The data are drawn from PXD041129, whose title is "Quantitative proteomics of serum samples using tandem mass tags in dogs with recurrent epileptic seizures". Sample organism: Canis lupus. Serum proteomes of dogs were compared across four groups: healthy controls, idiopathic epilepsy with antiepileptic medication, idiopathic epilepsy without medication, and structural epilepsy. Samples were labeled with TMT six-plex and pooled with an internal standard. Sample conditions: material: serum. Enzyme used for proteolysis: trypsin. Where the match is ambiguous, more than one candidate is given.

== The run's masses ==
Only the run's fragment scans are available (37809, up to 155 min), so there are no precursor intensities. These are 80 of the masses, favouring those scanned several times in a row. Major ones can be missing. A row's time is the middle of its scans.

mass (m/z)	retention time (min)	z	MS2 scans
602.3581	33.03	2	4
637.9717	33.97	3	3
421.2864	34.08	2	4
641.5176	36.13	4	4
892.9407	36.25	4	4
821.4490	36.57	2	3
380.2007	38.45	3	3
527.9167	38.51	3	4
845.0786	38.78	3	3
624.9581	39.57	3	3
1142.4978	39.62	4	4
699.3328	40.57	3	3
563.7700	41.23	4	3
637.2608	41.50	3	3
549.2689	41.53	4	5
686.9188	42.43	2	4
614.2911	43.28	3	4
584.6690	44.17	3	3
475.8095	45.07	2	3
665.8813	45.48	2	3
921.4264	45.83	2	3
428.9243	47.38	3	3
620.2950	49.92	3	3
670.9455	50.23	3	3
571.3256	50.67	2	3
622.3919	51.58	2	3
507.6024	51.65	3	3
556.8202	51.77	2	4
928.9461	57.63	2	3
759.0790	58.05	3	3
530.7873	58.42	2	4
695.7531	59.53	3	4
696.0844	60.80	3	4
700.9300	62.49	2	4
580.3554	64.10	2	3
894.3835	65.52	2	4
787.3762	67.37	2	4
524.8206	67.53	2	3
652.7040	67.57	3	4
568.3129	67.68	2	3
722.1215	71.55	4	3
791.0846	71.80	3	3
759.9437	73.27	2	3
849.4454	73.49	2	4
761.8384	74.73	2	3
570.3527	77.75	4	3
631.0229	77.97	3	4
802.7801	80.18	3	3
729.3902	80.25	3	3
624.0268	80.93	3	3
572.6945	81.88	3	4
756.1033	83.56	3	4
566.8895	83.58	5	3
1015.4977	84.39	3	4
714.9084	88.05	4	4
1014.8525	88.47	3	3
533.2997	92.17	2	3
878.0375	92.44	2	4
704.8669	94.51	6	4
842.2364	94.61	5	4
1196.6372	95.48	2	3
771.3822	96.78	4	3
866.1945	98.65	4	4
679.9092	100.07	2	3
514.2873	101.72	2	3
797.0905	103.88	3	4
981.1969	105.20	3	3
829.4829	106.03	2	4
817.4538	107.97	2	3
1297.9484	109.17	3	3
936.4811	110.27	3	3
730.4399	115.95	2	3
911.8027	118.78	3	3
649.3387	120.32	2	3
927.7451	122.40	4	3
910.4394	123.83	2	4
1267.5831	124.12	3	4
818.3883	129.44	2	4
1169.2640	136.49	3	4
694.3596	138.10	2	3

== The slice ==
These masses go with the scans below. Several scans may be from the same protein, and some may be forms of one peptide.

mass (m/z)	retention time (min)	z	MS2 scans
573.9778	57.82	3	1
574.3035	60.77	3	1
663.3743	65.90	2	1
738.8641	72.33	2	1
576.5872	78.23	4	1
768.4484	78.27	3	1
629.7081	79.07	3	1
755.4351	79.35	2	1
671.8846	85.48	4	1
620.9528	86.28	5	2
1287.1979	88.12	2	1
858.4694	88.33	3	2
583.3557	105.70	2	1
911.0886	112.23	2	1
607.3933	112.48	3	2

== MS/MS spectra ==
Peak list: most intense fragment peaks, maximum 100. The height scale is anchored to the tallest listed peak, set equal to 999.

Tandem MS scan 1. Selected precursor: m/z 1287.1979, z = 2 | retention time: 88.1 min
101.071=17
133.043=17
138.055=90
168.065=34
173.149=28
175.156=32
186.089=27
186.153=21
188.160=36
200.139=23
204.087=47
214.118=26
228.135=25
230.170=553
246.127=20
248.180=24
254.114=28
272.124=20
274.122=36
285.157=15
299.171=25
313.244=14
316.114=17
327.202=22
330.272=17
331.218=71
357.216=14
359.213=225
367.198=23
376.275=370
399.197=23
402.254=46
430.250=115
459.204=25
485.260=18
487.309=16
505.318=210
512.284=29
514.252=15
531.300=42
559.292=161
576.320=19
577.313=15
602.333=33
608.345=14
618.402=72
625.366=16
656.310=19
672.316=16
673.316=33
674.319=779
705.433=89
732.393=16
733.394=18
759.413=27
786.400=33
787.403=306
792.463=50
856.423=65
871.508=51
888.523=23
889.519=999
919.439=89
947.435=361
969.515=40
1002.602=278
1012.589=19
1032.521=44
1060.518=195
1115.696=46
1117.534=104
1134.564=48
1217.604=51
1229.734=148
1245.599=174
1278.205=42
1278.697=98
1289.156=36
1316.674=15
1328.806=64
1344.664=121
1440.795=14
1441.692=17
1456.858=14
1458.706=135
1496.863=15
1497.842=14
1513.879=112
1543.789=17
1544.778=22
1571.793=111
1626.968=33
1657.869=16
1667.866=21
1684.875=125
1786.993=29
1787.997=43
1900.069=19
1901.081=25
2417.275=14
Match: (tmt)-EAEDIC(cam)IGQVNILPSSIEK(tmt) [99%]
Fragment annotation: [(101.07, "Q immonium"), (133.04, "C(cam) immonium"), (186.09, "int(GQ)"), (200.14, "int(QV-CO)"), (214.12, "int(VN)"), (228.14, "int(QV)"), (230.17, "whole tag"), (246.13, "int(IC(cam)-CO)"), (254.11, "int(PSS-H2O)"), (272.12, "int(PSS)"), (274.12, "int(IC(cam))"), (285.16, "int(GQV)"), (299.17, "int(IGQ)"), (316.11, "int(AED)"), (327.20, "int(VNI)"), (331.22, "a1"), (359.21, "b1"), (376.28, "y1"), (399.20, "int(GQVN)"), (402.25, "a2"), (430.25, "b2"), (459.20, "int(C(cam)IGQ)"), (487.31, "y2-H2O"), (505.32, "y2"), (514.25, "int(PSSIE)"), (531.30, "a3"), (559.29, "b3"), (618.40, "y3"), (656.31, "b4-H2O"), (674.32, "b4"), (705.43, "y4"), (759.41, "a5"), (787.40, "b5"), (792.46, "y5"), (871.51, "y6-H2O"), (889.52, "y6"), (919.44, "a6"), (947.44, "b6"), (1002.60, "y7"), (1032.52, "a7"), (1060.52, "b7"), (1115.70, "y8"), (1117.53, "b8"), (1217.60, "a9"), (1229.73, "y9"), (1245.60, "b9"), (1316.67, "a10"), (1328.81, "y10"), (1344.66, "b10"), (1441.69, "b11-NH3"), (1456.86, "y11"), (1458.71, "b11"), (1496.86, "y12-NH3"), (1513.88, "y12"), (1543.79, "a12"), (1571.79, "b12"), (1626.97, "y13"), (1684.88, "b13"), (1786.99, "y14"), (1788.00, "y14 13C"), (1900.07, "y15"), (1901.08, "y15 13C")]

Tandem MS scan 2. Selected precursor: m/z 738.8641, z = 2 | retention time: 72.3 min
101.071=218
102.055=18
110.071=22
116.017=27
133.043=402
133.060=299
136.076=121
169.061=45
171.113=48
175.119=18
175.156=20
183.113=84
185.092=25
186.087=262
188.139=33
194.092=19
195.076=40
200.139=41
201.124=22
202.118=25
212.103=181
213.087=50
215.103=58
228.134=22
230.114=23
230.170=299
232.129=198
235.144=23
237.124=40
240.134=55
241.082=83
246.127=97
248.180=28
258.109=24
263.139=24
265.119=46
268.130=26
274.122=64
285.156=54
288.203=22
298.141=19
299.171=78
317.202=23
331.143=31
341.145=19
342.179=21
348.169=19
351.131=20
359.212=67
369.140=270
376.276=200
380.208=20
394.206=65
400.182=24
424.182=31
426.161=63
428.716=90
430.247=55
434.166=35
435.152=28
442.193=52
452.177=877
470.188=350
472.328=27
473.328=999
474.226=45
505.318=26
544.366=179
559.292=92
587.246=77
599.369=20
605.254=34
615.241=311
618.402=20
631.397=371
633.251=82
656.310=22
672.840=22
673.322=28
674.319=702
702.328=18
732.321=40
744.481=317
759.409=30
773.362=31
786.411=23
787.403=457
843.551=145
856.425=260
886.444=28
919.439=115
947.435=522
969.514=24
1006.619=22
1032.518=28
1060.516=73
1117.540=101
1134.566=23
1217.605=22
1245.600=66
Against scan 1, the neutral mass is about 1096.67 Da lighter. The peaks in common include that scan's b2, b3, b4, b5, b6, b7, b8 and b9.
Match: (tmt)-EAEDIC(cam)IGQVN [99%]
Fragment annotation: [(101.07, "Q immonium"), (102.06, "E immonium"), (133.04, "C(cam) immonium"), (133.06, "y1"), (215.10, "y2-NH3"), (230.17, "whole tag"), (232.13, "y2"), (285.16, "int(GQV)"), (299.17, "int(IGQ)"), (331.14, "int(C(cam)IG)"), (342.18, "y3-H2O"), (359.21, "b1"), (400.18, "y4-NH3"), (430.25, "b2"), (559.29, "b3"), (656.31, "b4-H2O"), (674.32, "b4"), (759.41, "a5"), (787.40, "b5"), (919.44, "a6"), (947.44, "b6"), (1032.52, "a7"), (1060.52, "b7"), (1117.54, "b8"), (1217.61, "a9"), (1245.60, "b9")]

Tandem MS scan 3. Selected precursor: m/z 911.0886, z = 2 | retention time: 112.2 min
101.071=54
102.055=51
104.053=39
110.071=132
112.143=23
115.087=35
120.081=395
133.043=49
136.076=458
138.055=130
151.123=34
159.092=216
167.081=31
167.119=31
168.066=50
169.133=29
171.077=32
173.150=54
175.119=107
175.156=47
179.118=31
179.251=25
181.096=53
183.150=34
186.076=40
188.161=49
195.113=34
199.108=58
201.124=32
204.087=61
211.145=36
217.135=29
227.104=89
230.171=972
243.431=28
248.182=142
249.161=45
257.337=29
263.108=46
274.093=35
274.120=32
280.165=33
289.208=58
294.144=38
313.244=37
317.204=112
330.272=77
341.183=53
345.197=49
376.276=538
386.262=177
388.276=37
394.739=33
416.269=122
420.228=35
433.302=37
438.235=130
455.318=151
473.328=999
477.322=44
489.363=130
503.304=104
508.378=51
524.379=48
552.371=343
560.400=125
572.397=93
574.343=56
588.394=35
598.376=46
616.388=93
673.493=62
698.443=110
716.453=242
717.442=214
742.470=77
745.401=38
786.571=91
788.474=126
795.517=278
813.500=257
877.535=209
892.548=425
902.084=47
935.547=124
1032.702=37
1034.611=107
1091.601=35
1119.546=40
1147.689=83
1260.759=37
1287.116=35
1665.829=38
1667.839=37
Match: (tmt)-SVSLTAFVLIALK(tmt) isolated at M+1 [99%]
Fragment annotation: [(120.08, "F immonium"), (230.17, "whole tag"), (289.21, "a1"), (317.20, "b1"), (376.28, "y1"), (388.28, "a2"), (416.27, "b2"), (489.36, "y2"), (503.30, "b3"), (552.37, "y8++"), (560.40, "y3"), (588.39, "a4"), (598.38, "b4-H2O"), (616.39, "b4"), (673.49, "y4"), (717.44, "b5"), (786.57, "y5"), (788.47, "b6"), (902.08, "parent-NH3++"), (935.55, "b7"), (1032.70, "y7"), (1034.61, "b8"), (1147.69, "b9"), (1260.76, "b10")]

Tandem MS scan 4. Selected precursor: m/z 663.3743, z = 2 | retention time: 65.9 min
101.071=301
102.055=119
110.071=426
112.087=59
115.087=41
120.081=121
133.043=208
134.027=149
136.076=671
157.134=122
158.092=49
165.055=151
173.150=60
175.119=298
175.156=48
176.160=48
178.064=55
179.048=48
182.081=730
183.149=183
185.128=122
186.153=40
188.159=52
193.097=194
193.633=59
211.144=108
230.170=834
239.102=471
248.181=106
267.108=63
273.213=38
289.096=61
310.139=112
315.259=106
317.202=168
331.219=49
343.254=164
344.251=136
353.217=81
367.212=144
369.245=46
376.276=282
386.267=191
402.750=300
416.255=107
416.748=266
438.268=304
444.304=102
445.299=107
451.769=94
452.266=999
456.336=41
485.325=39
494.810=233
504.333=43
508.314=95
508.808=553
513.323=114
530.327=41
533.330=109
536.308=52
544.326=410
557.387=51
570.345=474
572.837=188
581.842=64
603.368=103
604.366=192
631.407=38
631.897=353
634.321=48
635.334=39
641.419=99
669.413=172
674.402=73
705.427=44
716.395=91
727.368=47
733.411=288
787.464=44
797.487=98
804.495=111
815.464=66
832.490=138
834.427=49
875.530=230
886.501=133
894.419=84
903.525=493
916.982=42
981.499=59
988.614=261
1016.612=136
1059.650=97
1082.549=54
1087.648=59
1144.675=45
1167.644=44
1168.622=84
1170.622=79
Match: (tmt)-RPYSVAIAGY [99%]
Fragment annotation: [(112.09, "R-NH3 immonium"), (136.08, "Y immonium"), (182.08, "y1"), (230.17, "whole tag"), (239.10, "y2"), (310.14, "y3"), (386.27, "b1"), (416.75, "b5++"), (452.27, "b6++"), (508.81, "b7++"), (544.33, "b8++"), (572.84, "b9++"), (705.43, "a4"), (716.40, "b4-NH3"), (733.41, "b4"), (804.50, "a5"), (815.46, "b5-NH3"), (832.49, "b5"), (875.53, "a6"), (886.50, "b6-NH3"), (903.53, "b6"), (988.61, "a7"), (1016.61, "b7"), (1059.65, "a8"), (1087.65, "b8"), (1144.68, "b9")]

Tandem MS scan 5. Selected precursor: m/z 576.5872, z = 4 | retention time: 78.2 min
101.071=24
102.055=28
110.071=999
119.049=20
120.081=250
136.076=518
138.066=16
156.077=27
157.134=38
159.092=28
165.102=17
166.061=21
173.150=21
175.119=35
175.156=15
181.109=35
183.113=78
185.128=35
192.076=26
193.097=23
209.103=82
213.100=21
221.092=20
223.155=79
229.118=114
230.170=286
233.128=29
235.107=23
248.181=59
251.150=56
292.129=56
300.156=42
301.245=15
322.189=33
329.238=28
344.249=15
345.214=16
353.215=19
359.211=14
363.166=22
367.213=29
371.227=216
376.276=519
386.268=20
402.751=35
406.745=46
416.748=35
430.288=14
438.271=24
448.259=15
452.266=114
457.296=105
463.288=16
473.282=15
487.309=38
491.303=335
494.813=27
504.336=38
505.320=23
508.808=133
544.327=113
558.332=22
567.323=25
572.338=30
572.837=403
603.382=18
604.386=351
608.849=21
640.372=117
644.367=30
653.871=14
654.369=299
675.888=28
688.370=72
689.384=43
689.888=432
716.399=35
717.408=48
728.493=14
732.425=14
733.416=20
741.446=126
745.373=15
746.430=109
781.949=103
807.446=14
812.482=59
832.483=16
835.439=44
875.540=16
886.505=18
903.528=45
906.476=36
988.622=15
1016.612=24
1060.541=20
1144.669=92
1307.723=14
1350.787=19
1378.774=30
Relative to scan 4, the neutral mass is about 977.59 Da heavier. Recurring here: that scan's b5++, b6, b6++, b7, b7++, b8++, b9 and b9++.
Match: (tmt)-RPYSVAIAGYALAHLDK(tmt) [99%]
Fragment annotation: [(110.07, "H immonium"), (136.08, "Y immonium"), (157.13, "int(AI-CO)"), (181.11, "int(AH-CO)"), (185.13, "int(AI)"), (193.10, "int(GY-CO)"), (209.10, "int(AH)"), (221.09, "int(GY)"), (223.16, "int(HL-CO)"), (229.12, "int(LD)"), (230.17, "whole tag"), (235.11, "int(YA)"), (251.15, "int(HL)"), (292.13, "int(AGY)"), (322.19, "int(LAH)"), (363.17, "int(AGYA)"), (367.21, "b4++"), (371.23, "y4++"), (376.28, "y1"), (386.27, "b1"), (406.75, "y5++"), (416.75, "b5++"), (452.27, "b6++"), (463.29, "y6++"), (491.30, "y2"), (508.81, "b7++"), (544.33, "b8++"), (567.32, "b14+++"), (572.84, "b9++"), (604.39, "y3"), (608.85, "y9++"), (644.37, "y10++"), (654.37, "b10++"), (689.89, "b11++"), (716.40, "b4-NH3"), (733.42, "b4"), (741.45, "y4"), (746.43, "b12++"), (781.95, "b13++"), (812.48, "y5"), (832.48, "b5"), (886.51, "b6-NH3"), (903.53, "b6"), (1016.61, "b7"), (1144.67, "b9"), (1307.72, "b10"), (1378.77, "b11")]

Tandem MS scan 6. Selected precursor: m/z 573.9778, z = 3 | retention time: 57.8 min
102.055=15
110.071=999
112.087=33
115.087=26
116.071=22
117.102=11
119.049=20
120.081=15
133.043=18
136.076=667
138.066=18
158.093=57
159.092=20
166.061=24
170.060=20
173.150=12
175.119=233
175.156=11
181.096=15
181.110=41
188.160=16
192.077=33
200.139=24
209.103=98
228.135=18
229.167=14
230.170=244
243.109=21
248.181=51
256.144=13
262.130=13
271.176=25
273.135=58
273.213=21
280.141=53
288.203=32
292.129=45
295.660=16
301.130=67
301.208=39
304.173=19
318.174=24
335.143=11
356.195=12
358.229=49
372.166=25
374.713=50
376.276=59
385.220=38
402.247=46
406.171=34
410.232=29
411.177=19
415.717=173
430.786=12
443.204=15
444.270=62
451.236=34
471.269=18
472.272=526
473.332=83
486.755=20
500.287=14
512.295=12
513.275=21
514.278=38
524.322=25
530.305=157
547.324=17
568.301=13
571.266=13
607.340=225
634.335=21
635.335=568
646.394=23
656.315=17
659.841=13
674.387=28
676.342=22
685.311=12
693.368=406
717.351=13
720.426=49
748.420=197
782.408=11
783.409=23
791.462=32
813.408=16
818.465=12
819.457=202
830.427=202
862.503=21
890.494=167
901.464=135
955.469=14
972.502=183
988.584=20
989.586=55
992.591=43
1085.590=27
Match: (tmt)-AGNYLAAHYQNLR [99%]
Fragment annotation: [(110.07, "H immonium"), (112.09, "R-NH3 immonium"), (136.08, "Y immonium"), (158.09, "y1-NH3"), (175.12, "y1"), (181.11, "int(AH-CO)"), (200.14, "int(NL-CO)"), (209.10, "int(AH)"), (228.14, "int(NL)"), (230.17, "whole tag"), (243.11, "int(QN)"), (271.18, "y2-NH3"), (273.14, "int(HY-CO)"), (273.21, "a1"), (280.14, "int(AAH)"), (288.20, "y2"), (292.13, "int(YQ)"), (301.13, "int(HY)"), (301.21, "b1"), (356.20, "int(QNL)"), (358.23, "b2"), (372.17, "int(AHY)"), (385.22, "y3-NH3"), (402.25, "y3"), (406.17, "int(YQN)"), (415.72, "y6++"), (443.20, "int(AAHY)"), (451.24, "y7++"), (472.27, "b3"), (486.76, "y8++"), (512.30, "y4-H2O"), (513.28, "y4-NH3"), (514.28, "b8++"), (530.31, "y4"), (568.30, "parent-NH3+++"), (607.34, "a4"), (635.34, "b4"), (659.84, "b10++"), (676.34, "y5-NH3"), (693.37, "y5"), (720.43, "a5"), (748.42, "b5"), (791.46, "a6"), (813.41, "y6-NH3"), (819.46, "b6"), (830.43, "y6"), (862.50, "a7"), (890.49, "b7"), (901.46, "y7"), (955.47, "y8-NH3"), (972.50, "y8"), (1085.59, "y9")]

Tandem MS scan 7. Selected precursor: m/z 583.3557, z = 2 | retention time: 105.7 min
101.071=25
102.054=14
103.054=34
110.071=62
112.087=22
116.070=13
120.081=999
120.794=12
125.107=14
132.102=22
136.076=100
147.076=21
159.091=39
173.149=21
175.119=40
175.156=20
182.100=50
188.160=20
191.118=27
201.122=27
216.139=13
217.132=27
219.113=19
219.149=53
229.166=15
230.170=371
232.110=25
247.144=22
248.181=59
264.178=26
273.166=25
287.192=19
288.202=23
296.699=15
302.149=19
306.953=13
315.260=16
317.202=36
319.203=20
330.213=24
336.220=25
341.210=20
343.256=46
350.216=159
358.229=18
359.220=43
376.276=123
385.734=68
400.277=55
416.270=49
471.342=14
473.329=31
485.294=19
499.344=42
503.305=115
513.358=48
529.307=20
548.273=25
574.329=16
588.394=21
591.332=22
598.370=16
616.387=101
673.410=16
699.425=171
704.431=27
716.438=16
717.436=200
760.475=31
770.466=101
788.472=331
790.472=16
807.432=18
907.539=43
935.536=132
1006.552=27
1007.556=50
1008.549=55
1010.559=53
Match: (tmt)-SVSLTAFVL [99%]
Fragment annotation: [(120.08, "F immonium"), (132.10, "y1"), (191.12, "int(AF-CO)"), (201.12, "int(SL)"), (219.11, "int(AF)"), (219.15, "int(FV-CO)"), (230.17, "whole tag"), (247.14, "int(FV)"), (317.20, "b1"), (416.27, "b2"), (485.29, "b3-H2O"), (503.31, "b3"), (588.39, "a4"), (598.37, "b4-H2O"), (616.39, "b4"), (699.43, "b5-H2O"), (717.44, "b5"), (760.48, "a6"), (770.47, "b6-H2O"), (788.47, "b6"), (907.54, "a7"), (935.54, "b7")]

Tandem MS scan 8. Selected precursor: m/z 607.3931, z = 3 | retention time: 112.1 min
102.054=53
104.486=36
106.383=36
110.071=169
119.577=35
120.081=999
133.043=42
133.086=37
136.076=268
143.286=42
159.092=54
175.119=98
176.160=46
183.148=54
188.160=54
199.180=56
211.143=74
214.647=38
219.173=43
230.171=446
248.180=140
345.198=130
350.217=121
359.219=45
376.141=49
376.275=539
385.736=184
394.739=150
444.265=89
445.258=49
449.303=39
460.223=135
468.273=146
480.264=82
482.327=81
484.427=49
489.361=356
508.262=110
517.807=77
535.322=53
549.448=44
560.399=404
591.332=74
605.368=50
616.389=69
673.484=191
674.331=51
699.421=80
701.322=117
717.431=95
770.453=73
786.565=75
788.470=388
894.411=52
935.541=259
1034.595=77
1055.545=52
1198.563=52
Relative to scan 7, this peptide measures about 654.46 Da heavier. Shared peaks include that scan's b4, b5, b6 and b7. Moved by the same mass: scan 7's y1 to 786.57 (y5 here).
Match: (tmt)-SVSLTAFVLIALK(tmt) [99%]
Fragment annotation: [(120.08, "F immonium"), (230.17, "whole tag"), (376.28, "y1"), (489.36, "y2"), (560.40, "y3"), (616.39, "b4"), (673.48, "y4"), (699.42, "b5-H2O"), (717.43, "b5"), (770.45, "b6-H2O"), (786.57, "y5"), (788.47, "b6"), (935.54, "b7"), (1034.60, "b8")]

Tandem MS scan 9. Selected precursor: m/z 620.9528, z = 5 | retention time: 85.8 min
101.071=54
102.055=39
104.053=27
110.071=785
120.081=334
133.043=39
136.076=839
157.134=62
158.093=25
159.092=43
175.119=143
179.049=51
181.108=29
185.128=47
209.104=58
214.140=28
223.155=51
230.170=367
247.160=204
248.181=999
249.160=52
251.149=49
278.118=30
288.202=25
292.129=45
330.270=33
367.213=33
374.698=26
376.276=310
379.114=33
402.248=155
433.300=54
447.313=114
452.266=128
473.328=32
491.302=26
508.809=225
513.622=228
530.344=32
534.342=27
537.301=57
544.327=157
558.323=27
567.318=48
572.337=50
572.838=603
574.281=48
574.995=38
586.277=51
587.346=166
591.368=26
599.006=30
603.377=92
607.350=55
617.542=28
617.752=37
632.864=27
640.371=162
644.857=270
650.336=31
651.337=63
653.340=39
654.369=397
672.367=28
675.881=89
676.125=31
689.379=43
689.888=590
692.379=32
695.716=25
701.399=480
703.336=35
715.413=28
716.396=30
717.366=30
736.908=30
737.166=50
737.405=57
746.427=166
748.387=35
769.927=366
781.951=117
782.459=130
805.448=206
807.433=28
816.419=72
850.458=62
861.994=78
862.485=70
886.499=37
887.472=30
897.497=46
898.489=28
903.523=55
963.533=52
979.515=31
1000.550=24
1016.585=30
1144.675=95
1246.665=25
Against scan 5, this peptide measures about 797.41 Da heavier. Shared peaks include scan 5's b8++, b9, b9++, b10++, b11++, b12++, b13++ and b14+++. Shifted by that mass, divided by the ion's charge: scan 5's y4++ to 769.93 (y11++ here), y5++ to 805.45 (y12++ here), y6++ to 861.99 (y13++ here).
Match: (tmt)-RPYSVAIAGYALAHLDK(tmt)LEGDNLR [98%]
Fragment annotation: [(102.06, "E immonium"), (110.07, "H immonium"), (136.08, "Y immonium"), (157.13, "int(AI-CO)"), (158.09, "y1-NH3"), (175.12, "y1"), (181.11, "int(AH-CO)"), (185.13, "int(AI)"), (209.10, "int(AH)"), (223.16, "int(HL-CO)"), (230.17, "whole tag"), (251.15, "int(HL)"), (288.20, "y2"), (292.13, "int(AGY)"), (367.21, "b4++"), (402.25, "y3"), (452.27, "b6++"), (508.81, "b7++"), (513.62, "y11+++"), (537.30, "y12+++"), (544.33, "b8++"), (567.32, "b14+++"), (572.84, "b9++"), (575.00, "y13+++"), (587.35, "y8++"), (617.54, "parent-NH3^5"), (644.86, "y9++"), (654.37, "b10++"), (689.89, "b11++"), (695.72, "y17+++"), (701.40, "y10++"), (703.34, "y6"), (715.41, "b4-H2O"), (716.40, "b4-NH3"), (746.43, "b12++"), (769.93, "y11++"), (781.95, "b13++"), (782.46, "b13++ 13C"), (805.45, "y12++"), (816.42, "y7"), (861.99, "y13++"), (886.50, "b6-NH3"), (897.50, "y14++"), (903.52, "b6"), (1144.68, "b9")]

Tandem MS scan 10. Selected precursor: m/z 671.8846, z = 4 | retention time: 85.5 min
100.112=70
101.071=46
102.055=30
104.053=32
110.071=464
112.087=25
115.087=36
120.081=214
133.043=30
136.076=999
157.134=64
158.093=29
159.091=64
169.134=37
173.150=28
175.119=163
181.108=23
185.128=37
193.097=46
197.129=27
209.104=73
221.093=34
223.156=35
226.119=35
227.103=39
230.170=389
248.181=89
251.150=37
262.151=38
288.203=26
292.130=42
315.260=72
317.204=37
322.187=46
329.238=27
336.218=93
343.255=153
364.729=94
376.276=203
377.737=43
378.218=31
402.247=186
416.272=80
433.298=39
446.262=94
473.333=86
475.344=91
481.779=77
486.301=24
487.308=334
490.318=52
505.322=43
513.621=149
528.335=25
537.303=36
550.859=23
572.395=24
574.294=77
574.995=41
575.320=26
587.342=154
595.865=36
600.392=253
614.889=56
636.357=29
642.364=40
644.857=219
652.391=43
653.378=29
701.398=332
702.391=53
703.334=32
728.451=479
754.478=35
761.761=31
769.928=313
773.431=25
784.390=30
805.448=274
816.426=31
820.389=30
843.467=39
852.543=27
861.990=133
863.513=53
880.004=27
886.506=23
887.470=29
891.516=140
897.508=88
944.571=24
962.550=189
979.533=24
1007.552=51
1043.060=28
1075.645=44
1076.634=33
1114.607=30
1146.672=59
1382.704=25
Relative to scan 9, the neutral mass is about 416.22 Da lighter. Shared peaks include scan 9's y10++, y11++, y11+++, y12++, y12+++, y13++, y13+++ and y14++. Moved by the same mass: scan 9's b6 to 487.31 (b3 here), b9 to 728.45 (b6 here).
Match: (tmt)-SVAIAGYALAHLDK(tmt)LEGDNLR [99%]
Fragment annotation: [(102.06, "E immonium"), (110.07, "H immonium"), (112.09, "R-NH3 immonium"), (136.08, "Y immonium"), (157.13, "int(AI-CO)"), (158.09, "y1-NH3"), (175.12, "y1"), (181.11, "int(AH-CO)"), (185.13, "int(AI)"), (193.10, "int(GY-CO)"), (209.10, "int(AH)"), (221.09, "int(GY)"), (223.16, "int(HL-CO)"), (230.17, "whole tag"), (251.15, "int(HL)"), (288.20, "y2"), (292.13, "int(AGY)"), (317.20, "b1"), (322.19, "int(LAH)"), (402.25, "y3"), (416.27, "b2"), (487.31, "b3"), (513.62, "y11+++"), (537.30, "y12+++"), (572.40, "a4"), (574.29, "y5"), (575.00, "y13+++"), (587.34, "y8++"), (600.39, "b4"), (642.36, "b11++"), (644.86, "y9++"), (701.40, "y10++"), (703.33, "y6"), (728.45, "b6"), (761.76, "b18+++"), (769.93, "y11++"), (805.45, "y12++"), (816.43, "y7"), (861.99, "y13++"), (891.52, "b7"), (897.51, "y14++"), (962.55, "b8"), (1007.55, "y16++"), (1043.06, "y17++"), (1075.65, "b9"), (1146.67, "b10")]

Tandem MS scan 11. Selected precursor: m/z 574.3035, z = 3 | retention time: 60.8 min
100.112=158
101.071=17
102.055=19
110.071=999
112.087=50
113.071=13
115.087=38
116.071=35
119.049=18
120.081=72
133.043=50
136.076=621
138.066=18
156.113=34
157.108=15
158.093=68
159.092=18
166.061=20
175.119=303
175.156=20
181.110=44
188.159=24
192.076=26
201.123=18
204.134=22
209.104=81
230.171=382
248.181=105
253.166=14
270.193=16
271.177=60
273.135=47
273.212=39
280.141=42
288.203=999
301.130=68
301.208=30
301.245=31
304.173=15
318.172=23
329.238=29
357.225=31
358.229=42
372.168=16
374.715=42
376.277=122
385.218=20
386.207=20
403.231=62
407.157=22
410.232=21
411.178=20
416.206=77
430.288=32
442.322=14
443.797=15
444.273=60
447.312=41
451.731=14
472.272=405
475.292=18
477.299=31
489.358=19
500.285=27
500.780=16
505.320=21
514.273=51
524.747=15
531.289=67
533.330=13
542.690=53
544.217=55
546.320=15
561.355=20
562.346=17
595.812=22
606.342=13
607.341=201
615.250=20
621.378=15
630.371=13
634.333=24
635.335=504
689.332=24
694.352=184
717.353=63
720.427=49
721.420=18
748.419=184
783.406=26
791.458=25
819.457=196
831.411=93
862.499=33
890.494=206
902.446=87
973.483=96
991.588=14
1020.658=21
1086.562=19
Compared with scan 6, this peptide measures about 0.98 Da heavier. The peaks in common include scan 6's b2, b3, b4, b5, b6, b7, y1 and y2. Moved by the same mass, divided by the ion's charge: that scan's y3 to 403.23, y4 to 531.29, y5 to 694.35, y6 to 831.41, y6++ to 416.21.
Match: (tmt)-AGNYLAAHYQN(deam)LR [99%]
Fragment annotation: [(101.07, "Q immonium"), (110.07, "H immonium"), (112.09, "R-NH3 immonium"), (136.08, "Y immonium"), (157.11, "y1-H2O"), (158.09, "y1-NH3"), (175.12, "y1"), (181.11, "int(AH-CO)"), (209.10, "int(AH)"), (230.17, "whole tag"), (270.19, "y2-H2O"), (271.18, "y2-NH3"), (273.14, "int(HY-CO)"), (273.21, "a1"), (280.14, "int(AAH)"), (288.20, "y2"), (301.13, "int(HY)"), (301.21, "b1"), (358.23, "b2"), (372.17, "int(AHY)"), (385.22, "y3-H2O"), (386.21, "y3-NH3"), (403.23, "y3"), (407.16, "int(YQN(deam))"), (416.21, "y6++"), (444.27, "a3"), (451.73, "y7++"), (472.27, "b3"), (531.29, "y4"), (544.22, "int(HYQN(deam))"), (595.81, "b9++"), (607.34, "a4"), (635.34, "b4"), (694.35, "y5"), (717.35, "b11++"), (720.43, "a5"), (748.42, "b5"), (791.46, "a6"), (819.46, "b6"), (831.41, "y6"), (862.50, "a7"), (890.49, "b7"), (902.45, "y7"), (973.48, "y8"), (1086.56, "y9")]

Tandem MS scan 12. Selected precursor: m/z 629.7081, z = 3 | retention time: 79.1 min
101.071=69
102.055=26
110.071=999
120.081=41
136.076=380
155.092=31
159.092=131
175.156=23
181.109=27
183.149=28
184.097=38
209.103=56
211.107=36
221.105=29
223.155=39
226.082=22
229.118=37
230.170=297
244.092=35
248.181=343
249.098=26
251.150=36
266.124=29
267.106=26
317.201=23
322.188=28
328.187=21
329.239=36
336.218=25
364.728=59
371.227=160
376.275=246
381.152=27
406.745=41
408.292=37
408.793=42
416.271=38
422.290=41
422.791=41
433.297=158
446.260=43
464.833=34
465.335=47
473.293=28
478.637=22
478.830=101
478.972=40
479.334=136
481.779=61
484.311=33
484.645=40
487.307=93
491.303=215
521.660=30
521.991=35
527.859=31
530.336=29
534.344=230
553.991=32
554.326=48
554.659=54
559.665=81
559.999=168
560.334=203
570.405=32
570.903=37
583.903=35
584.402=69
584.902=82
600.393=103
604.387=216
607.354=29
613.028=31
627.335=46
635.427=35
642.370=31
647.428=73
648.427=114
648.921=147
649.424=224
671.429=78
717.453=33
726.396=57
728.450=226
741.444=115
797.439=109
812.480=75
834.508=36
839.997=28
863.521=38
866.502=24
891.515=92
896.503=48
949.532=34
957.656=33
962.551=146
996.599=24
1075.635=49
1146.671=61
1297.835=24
Against scan 5, this peptide measures about 416.22 Da lighter. The peaks in common include that scan's y1, y2, y3, y4, y4++, y5 and y5++. Shifted by that mass: scan 5's b4 to 317.20 (b1 here), b5 to 416.27 (b2 here), b6 to 487.31 (b3 here), b7 to 600.39 (b4 here), b9 to 728.45 (b6 here).
Match: (tmt)-SVAIAGYALAHLDK(tmt) [99%]
Fragment annotation: [(110.07, "H immonium"), (136.08, "Y immonium"), (181.11, "int(AH-CO)"), (209.10, "int(AH)"), (223.16, "int(HL-CO)"), (229.12, "int(LD)"), (230.17, "whole tag"), (251.15, "int(HL)"), (317.20, "b1"), (322.19, "int(LAH)"), (371.23, "y4++"), (376.28, "y1"), (406.75, "y5++"), (416.27, "b2"), (473.29, "y2-H2O"), (487.31, "b3"), (491.30, "y2"), (600.39, "b4"), (604.39, "y3"), (642.37, "b11++"), (671.43, "b5"), (728.45, "b6"), (741.44, "y4"), (812.48, "y5"), (863.52, "a7"), (891.52, "b7"), (962.55, "b8"), (996.60, "y7"), (1075.64, "b9"), (1146.67, "b10")]

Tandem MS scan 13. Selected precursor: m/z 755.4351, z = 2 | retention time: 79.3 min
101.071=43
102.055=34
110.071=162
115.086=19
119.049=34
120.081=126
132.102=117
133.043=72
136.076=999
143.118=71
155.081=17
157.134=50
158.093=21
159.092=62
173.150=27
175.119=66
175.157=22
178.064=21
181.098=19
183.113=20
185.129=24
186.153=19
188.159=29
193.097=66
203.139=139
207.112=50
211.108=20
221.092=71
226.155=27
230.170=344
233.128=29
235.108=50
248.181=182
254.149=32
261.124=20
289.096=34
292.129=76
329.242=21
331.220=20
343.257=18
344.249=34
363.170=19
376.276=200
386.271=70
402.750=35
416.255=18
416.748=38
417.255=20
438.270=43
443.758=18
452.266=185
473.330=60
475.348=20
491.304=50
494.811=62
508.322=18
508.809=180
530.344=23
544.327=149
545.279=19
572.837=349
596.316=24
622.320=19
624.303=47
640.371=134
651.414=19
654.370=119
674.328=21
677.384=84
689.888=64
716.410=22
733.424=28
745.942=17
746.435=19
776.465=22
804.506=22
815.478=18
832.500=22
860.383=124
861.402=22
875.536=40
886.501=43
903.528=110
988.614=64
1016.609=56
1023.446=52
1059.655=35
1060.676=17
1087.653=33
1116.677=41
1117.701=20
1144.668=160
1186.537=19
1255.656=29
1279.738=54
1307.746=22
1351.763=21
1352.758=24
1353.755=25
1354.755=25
Relative to scan 4, this peptide measures about 184.12 Da heavier. Recurring here: scan 4's b6, b6++, b7, b7++, b8, b8++, b9 and b9++.
Match: (tmt)-RPYSVAIAGYAL [99%]
Fragment annotation: [(132.10, "y1"), (136.08, "Y immonium"), (185.13, "y2-H2O"), (193.10, "int(GY-CO)"), (203.14, "y2"), (207.11, "int(YA-CO)"), (221.09, "int(GY)"), (230.17, "whole tag"), (233.13, "int(PY-CO)"), (235.11, "int(YA)"), (261.12, "int(PY)"), (292.13, "int(AGY)"), (386.27, "b1"), (443.76, "b6-NH3++"), (452.27, "b6++"), (508.81, "b7++"), (544.33, "b8++"), (572.84, "b9++"), (654.37, "b10++"), (689.89, "b11++"), (733.42, "b4"), (746.44, "parent-H2O++"), (875.54, "a6"), (886.50, "b6-NH3"), (903.53, "b6"), (988.61, "a7"), (1016.61, "b7"), (1059.66, "a8"), (1087.65, "b8"), (1116.68, "a9"), (1144.67, "b9")]

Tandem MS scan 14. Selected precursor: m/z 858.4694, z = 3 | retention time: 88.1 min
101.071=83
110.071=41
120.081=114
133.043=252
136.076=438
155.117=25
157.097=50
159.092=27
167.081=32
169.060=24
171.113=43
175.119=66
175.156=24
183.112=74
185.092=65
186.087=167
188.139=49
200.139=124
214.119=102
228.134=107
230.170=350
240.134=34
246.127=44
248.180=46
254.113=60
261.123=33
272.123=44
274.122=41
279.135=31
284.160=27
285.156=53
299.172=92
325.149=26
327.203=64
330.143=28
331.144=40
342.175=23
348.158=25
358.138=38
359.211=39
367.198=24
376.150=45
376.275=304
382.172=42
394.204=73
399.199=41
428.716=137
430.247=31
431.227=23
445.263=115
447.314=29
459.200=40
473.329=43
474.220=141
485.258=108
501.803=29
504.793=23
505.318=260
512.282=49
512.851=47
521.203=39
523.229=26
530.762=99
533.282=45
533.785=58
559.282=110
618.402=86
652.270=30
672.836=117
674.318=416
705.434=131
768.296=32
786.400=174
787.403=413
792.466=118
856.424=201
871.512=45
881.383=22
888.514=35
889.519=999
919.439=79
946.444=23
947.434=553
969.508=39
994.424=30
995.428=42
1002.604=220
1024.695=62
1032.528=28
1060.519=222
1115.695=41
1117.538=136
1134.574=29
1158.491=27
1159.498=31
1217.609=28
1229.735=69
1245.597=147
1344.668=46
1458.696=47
The same neutral mass as scan 1, at another charge and at about the same time. Shared peaks include scan 1's y2, y3, y4, y5, y6, y7, y8 and y9.
Match: (tmt)-EAEDIC(cam)IGQVNILPSSIEK(tmt) [99%]
Fragment annotation: [(101.07, "Q immonium"), (133.04, "C(cam) immonium"), (157.10, "int(PS-CO)"), (167.08, "int(PS-H2O)"), (171.11, "int(IG)"), (185.09, "int(PS)"), (186.09, "int(GQ)"), (200.14, "int(QV-CO)"), (214.12, "int(VN)"), (228.13, "int(QV)"), (230.17, "whole tag"), (246.13, "int(IC(cam)-CO)"), (254.11, "int(PSS-H2O)"), (272.12, "int(PSS)"), (274.12, "int(IC(cam))"), (285.16, "int(GQV)"), (299.17, "int(IGQ)"), (327.20, "int(VNI)"), (331.14, "int(C(cam)IG)"), (342.18, "int(QVN)"), (359.21, "b1"), (376.28, "y1"), (399.20, "int(GQVN)"), (430.25, "b2"), (445.26, "y6++"), (459.20, "int(C(cam)IGQ)"), (501.80, "y7++"), (505.32, "y2"), (618.40, "y3"), (674.32, "b4"), (705.43, "y4"), (787.40, "b5"), (792.47, "y5"), (871.51, "y6-H2O"), (889.52, "y6"), (919.44, "a6"), (947.43, "b6"), (1002.60, "y7"), (1032.53, "a7"), (1060.52, "b7"), (1115.70, "y8"), (1117.54, "b8"), (1217.61, "a9"), (1229.74, "y9"), (1245.60, "b9"), (1344.67, "b10")]

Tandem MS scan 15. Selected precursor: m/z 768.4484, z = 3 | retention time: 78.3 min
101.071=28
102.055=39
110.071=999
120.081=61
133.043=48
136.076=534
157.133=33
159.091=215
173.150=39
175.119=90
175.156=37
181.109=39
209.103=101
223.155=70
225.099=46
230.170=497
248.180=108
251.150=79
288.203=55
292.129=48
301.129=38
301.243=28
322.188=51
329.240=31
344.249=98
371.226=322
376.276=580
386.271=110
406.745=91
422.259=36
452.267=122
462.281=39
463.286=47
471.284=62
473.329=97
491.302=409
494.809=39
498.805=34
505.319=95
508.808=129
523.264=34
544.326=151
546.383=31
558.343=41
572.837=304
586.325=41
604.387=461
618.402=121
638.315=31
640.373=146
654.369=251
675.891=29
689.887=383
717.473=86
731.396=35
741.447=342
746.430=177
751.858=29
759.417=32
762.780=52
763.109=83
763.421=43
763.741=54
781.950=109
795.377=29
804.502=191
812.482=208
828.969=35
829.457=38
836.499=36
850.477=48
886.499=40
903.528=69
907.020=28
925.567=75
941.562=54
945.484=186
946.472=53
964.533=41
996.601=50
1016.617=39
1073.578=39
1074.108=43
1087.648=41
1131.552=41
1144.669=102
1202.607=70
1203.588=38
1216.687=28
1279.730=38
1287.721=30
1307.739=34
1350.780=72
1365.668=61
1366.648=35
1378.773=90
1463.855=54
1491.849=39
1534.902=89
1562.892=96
The same neutral mass as scan 5, at another charge and at about the same time. Shared peaks include scan 5's y1, y2, y3, y4, y4++, y5, y5++ and y6++.
Match: (tmt)-RPYSVAIAGYALAHLDK(tmt) [99%]
Fragment annotation: [(110.07, "H immonium"), (136.08, "Y immonium"), (181.11, "int(AH-CO)"), (209.10, "int(AH)"), (223.16, "int(HL-CO)"), (230.17, "whole tag"), (251.15, "int(HL)"), (292.13, "int(AGY)"), (322.19, "int(LAH)"), (371.23, "y4++"), (376.28, "y1"), (386.27, "b1"), (406.75, "y5++"), (452.27, "b6++"), (463.29, "y6++"), (491.30, "y2"), (498.81, "y7++"), (508.81, "b7++"), (544.33, "b8++"), (572.84, "b9++"), (604.39, "y3"), (654.37, "b10++"), (689.89, "b11++"), (741.45, "y4"), (746.43, "b12++"), (781.95, "b13++"), (812.48, "y5"), (850.48, "b14++"), (886.50, "b6-NH3"), (903.53, "b6"), (907.02, "b15++"), (925.57, "y6"), (964.53, "b16++"), (996.60, "y7"), (1016.62, "b7"), (1087.65, "b8"), (1144.67, "b9"), (1216.69, "y9"), (1279.73, "a10"), (1287.72, "y10"), (1307.74, "b10"), (1350.78, "a11"), (1378.77, "b11"), (1463.86, "a12"), (1491.85, "b12"), (1534.90, "a13"), (1562.89, "b13")]
Probably co-isolated: (tmt)-SLQNSADWAYHSVLEK(tmt) (3+, m/z 769.41): y2 505.32, b3 558.34, y3 618.40, y4 717.47, b5 759.42, y5 804.50, y6 941.56, b7 945.48, b9 1202.61, b10 1365.67

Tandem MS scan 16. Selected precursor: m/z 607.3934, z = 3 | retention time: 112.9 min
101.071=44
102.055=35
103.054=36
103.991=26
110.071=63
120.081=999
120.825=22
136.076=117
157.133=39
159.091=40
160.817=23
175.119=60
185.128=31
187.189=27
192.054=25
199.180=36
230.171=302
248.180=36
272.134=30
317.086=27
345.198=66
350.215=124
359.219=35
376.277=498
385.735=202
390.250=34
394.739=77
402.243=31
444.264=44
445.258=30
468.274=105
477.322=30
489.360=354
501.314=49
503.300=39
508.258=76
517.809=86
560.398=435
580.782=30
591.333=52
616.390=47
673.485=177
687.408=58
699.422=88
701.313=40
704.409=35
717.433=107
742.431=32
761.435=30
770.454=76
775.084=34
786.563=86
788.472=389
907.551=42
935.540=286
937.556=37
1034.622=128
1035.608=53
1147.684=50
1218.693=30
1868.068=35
Same precursor as scan 8. The peaks in common include that scan's b5, b6, b7, y1, y2, y3, y4 and y5.
Match: (tmt)-SVSLTAFVLIALK(tmt) [99%]
Fragment annotation: [(120.08, "F immonium"), (157.13, "int(IA-CO)"), (185.13, "int(IA)"), (230.17, "whole tag"), (376.28, "y1"), (489.36, "y2"), (503.30, "b3"), (560.40, "y3"), (616.39, "b4"), (673.49, "y4"), (699.42, "b5-H2O"), (717.43, "b5"), (770.45, "b6-H2O"), (786.56, "y5"), (788.47, "b6"), (907.55, "a7"), (935.54, "b7"), (1034.62, "b8"), (1147.68, "b9")]

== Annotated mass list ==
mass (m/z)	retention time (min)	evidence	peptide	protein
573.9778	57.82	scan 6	(tmt)-AGNYLAAHYQNLR	Complement C3 (A0A8C0NYP3)
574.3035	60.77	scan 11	(tmt)-AGNYLAAHYQN(deam)LR	Complement C3 (A0A8C0NYP3)
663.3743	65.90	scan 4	(tmt)-RPYSVAIAGY	Complement C3 (A0A8C0NYP3)
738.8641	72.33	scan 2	(tmt)-EAEDIC(cam)IGQVN	Complement C3 (A0A8C0NYP3)
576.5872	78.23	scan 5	(tmt)-RPYSVAIAGYALAHLDK(tmt)	Complement C3 (A0A8C0NYP3)
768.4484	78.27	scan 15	(tmt)-RPYSVAIAGYALAHLDK(tmt)	Complement C3 (A0A8C0NYP3)
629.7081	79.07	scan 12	(tmt)-SVAIAGYALAHLDK(tmt)	Complement C3 (A0A8C0NYP3)
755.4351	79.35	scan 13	(tmt)-RPYSVAIAGYAL	Complement C3 (A0A8C0NYP3)
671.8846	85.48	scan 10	(tmt)-SVAIAGYALAHLDK(tmt)LEGDNLR	Complement C3 (A0A8C0NYP3)
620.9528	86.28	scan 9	(tmt)-RPYSVAIAGYALAHLDK(tmt)LEGDNLR	Complement C3 (A0A8C0NYP3)
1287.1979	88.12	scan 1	(tmt)-EAEDIC(cam)IGQVNILPSSIEK(tmt)	Complement C3 (A0A8C0NYP3)
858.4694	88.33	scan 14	(tmt)-EAEDIC(cam)IGQVNILPSSIEK(tmt)	Complement C3 (A0A8C0NYP3)
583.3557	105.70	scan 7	(tmt)-SVSLTAFVL	Complement C3 (A0A8C0NYP3)
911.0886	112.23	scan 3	(tmt)-SVSLTAFVLIALK(tmt) isolated at M+1	Complement C3 (A0A8C0NYP3)
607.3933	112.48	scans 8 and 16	(tmt)-SVSLTAFVLIALK(tmt)	Complement C3 (A0A8C0NYP3)

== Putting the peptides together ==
- Scans 1, 2, 3, 4, 5, 6, 7, 8, 9, 10, 11, 12, 13, 14, 15 and 16: 11 peptides of Complement C3 (C3, A0A8C0NYP3). These scans cover residues 1190-1258 of its 1713 residues.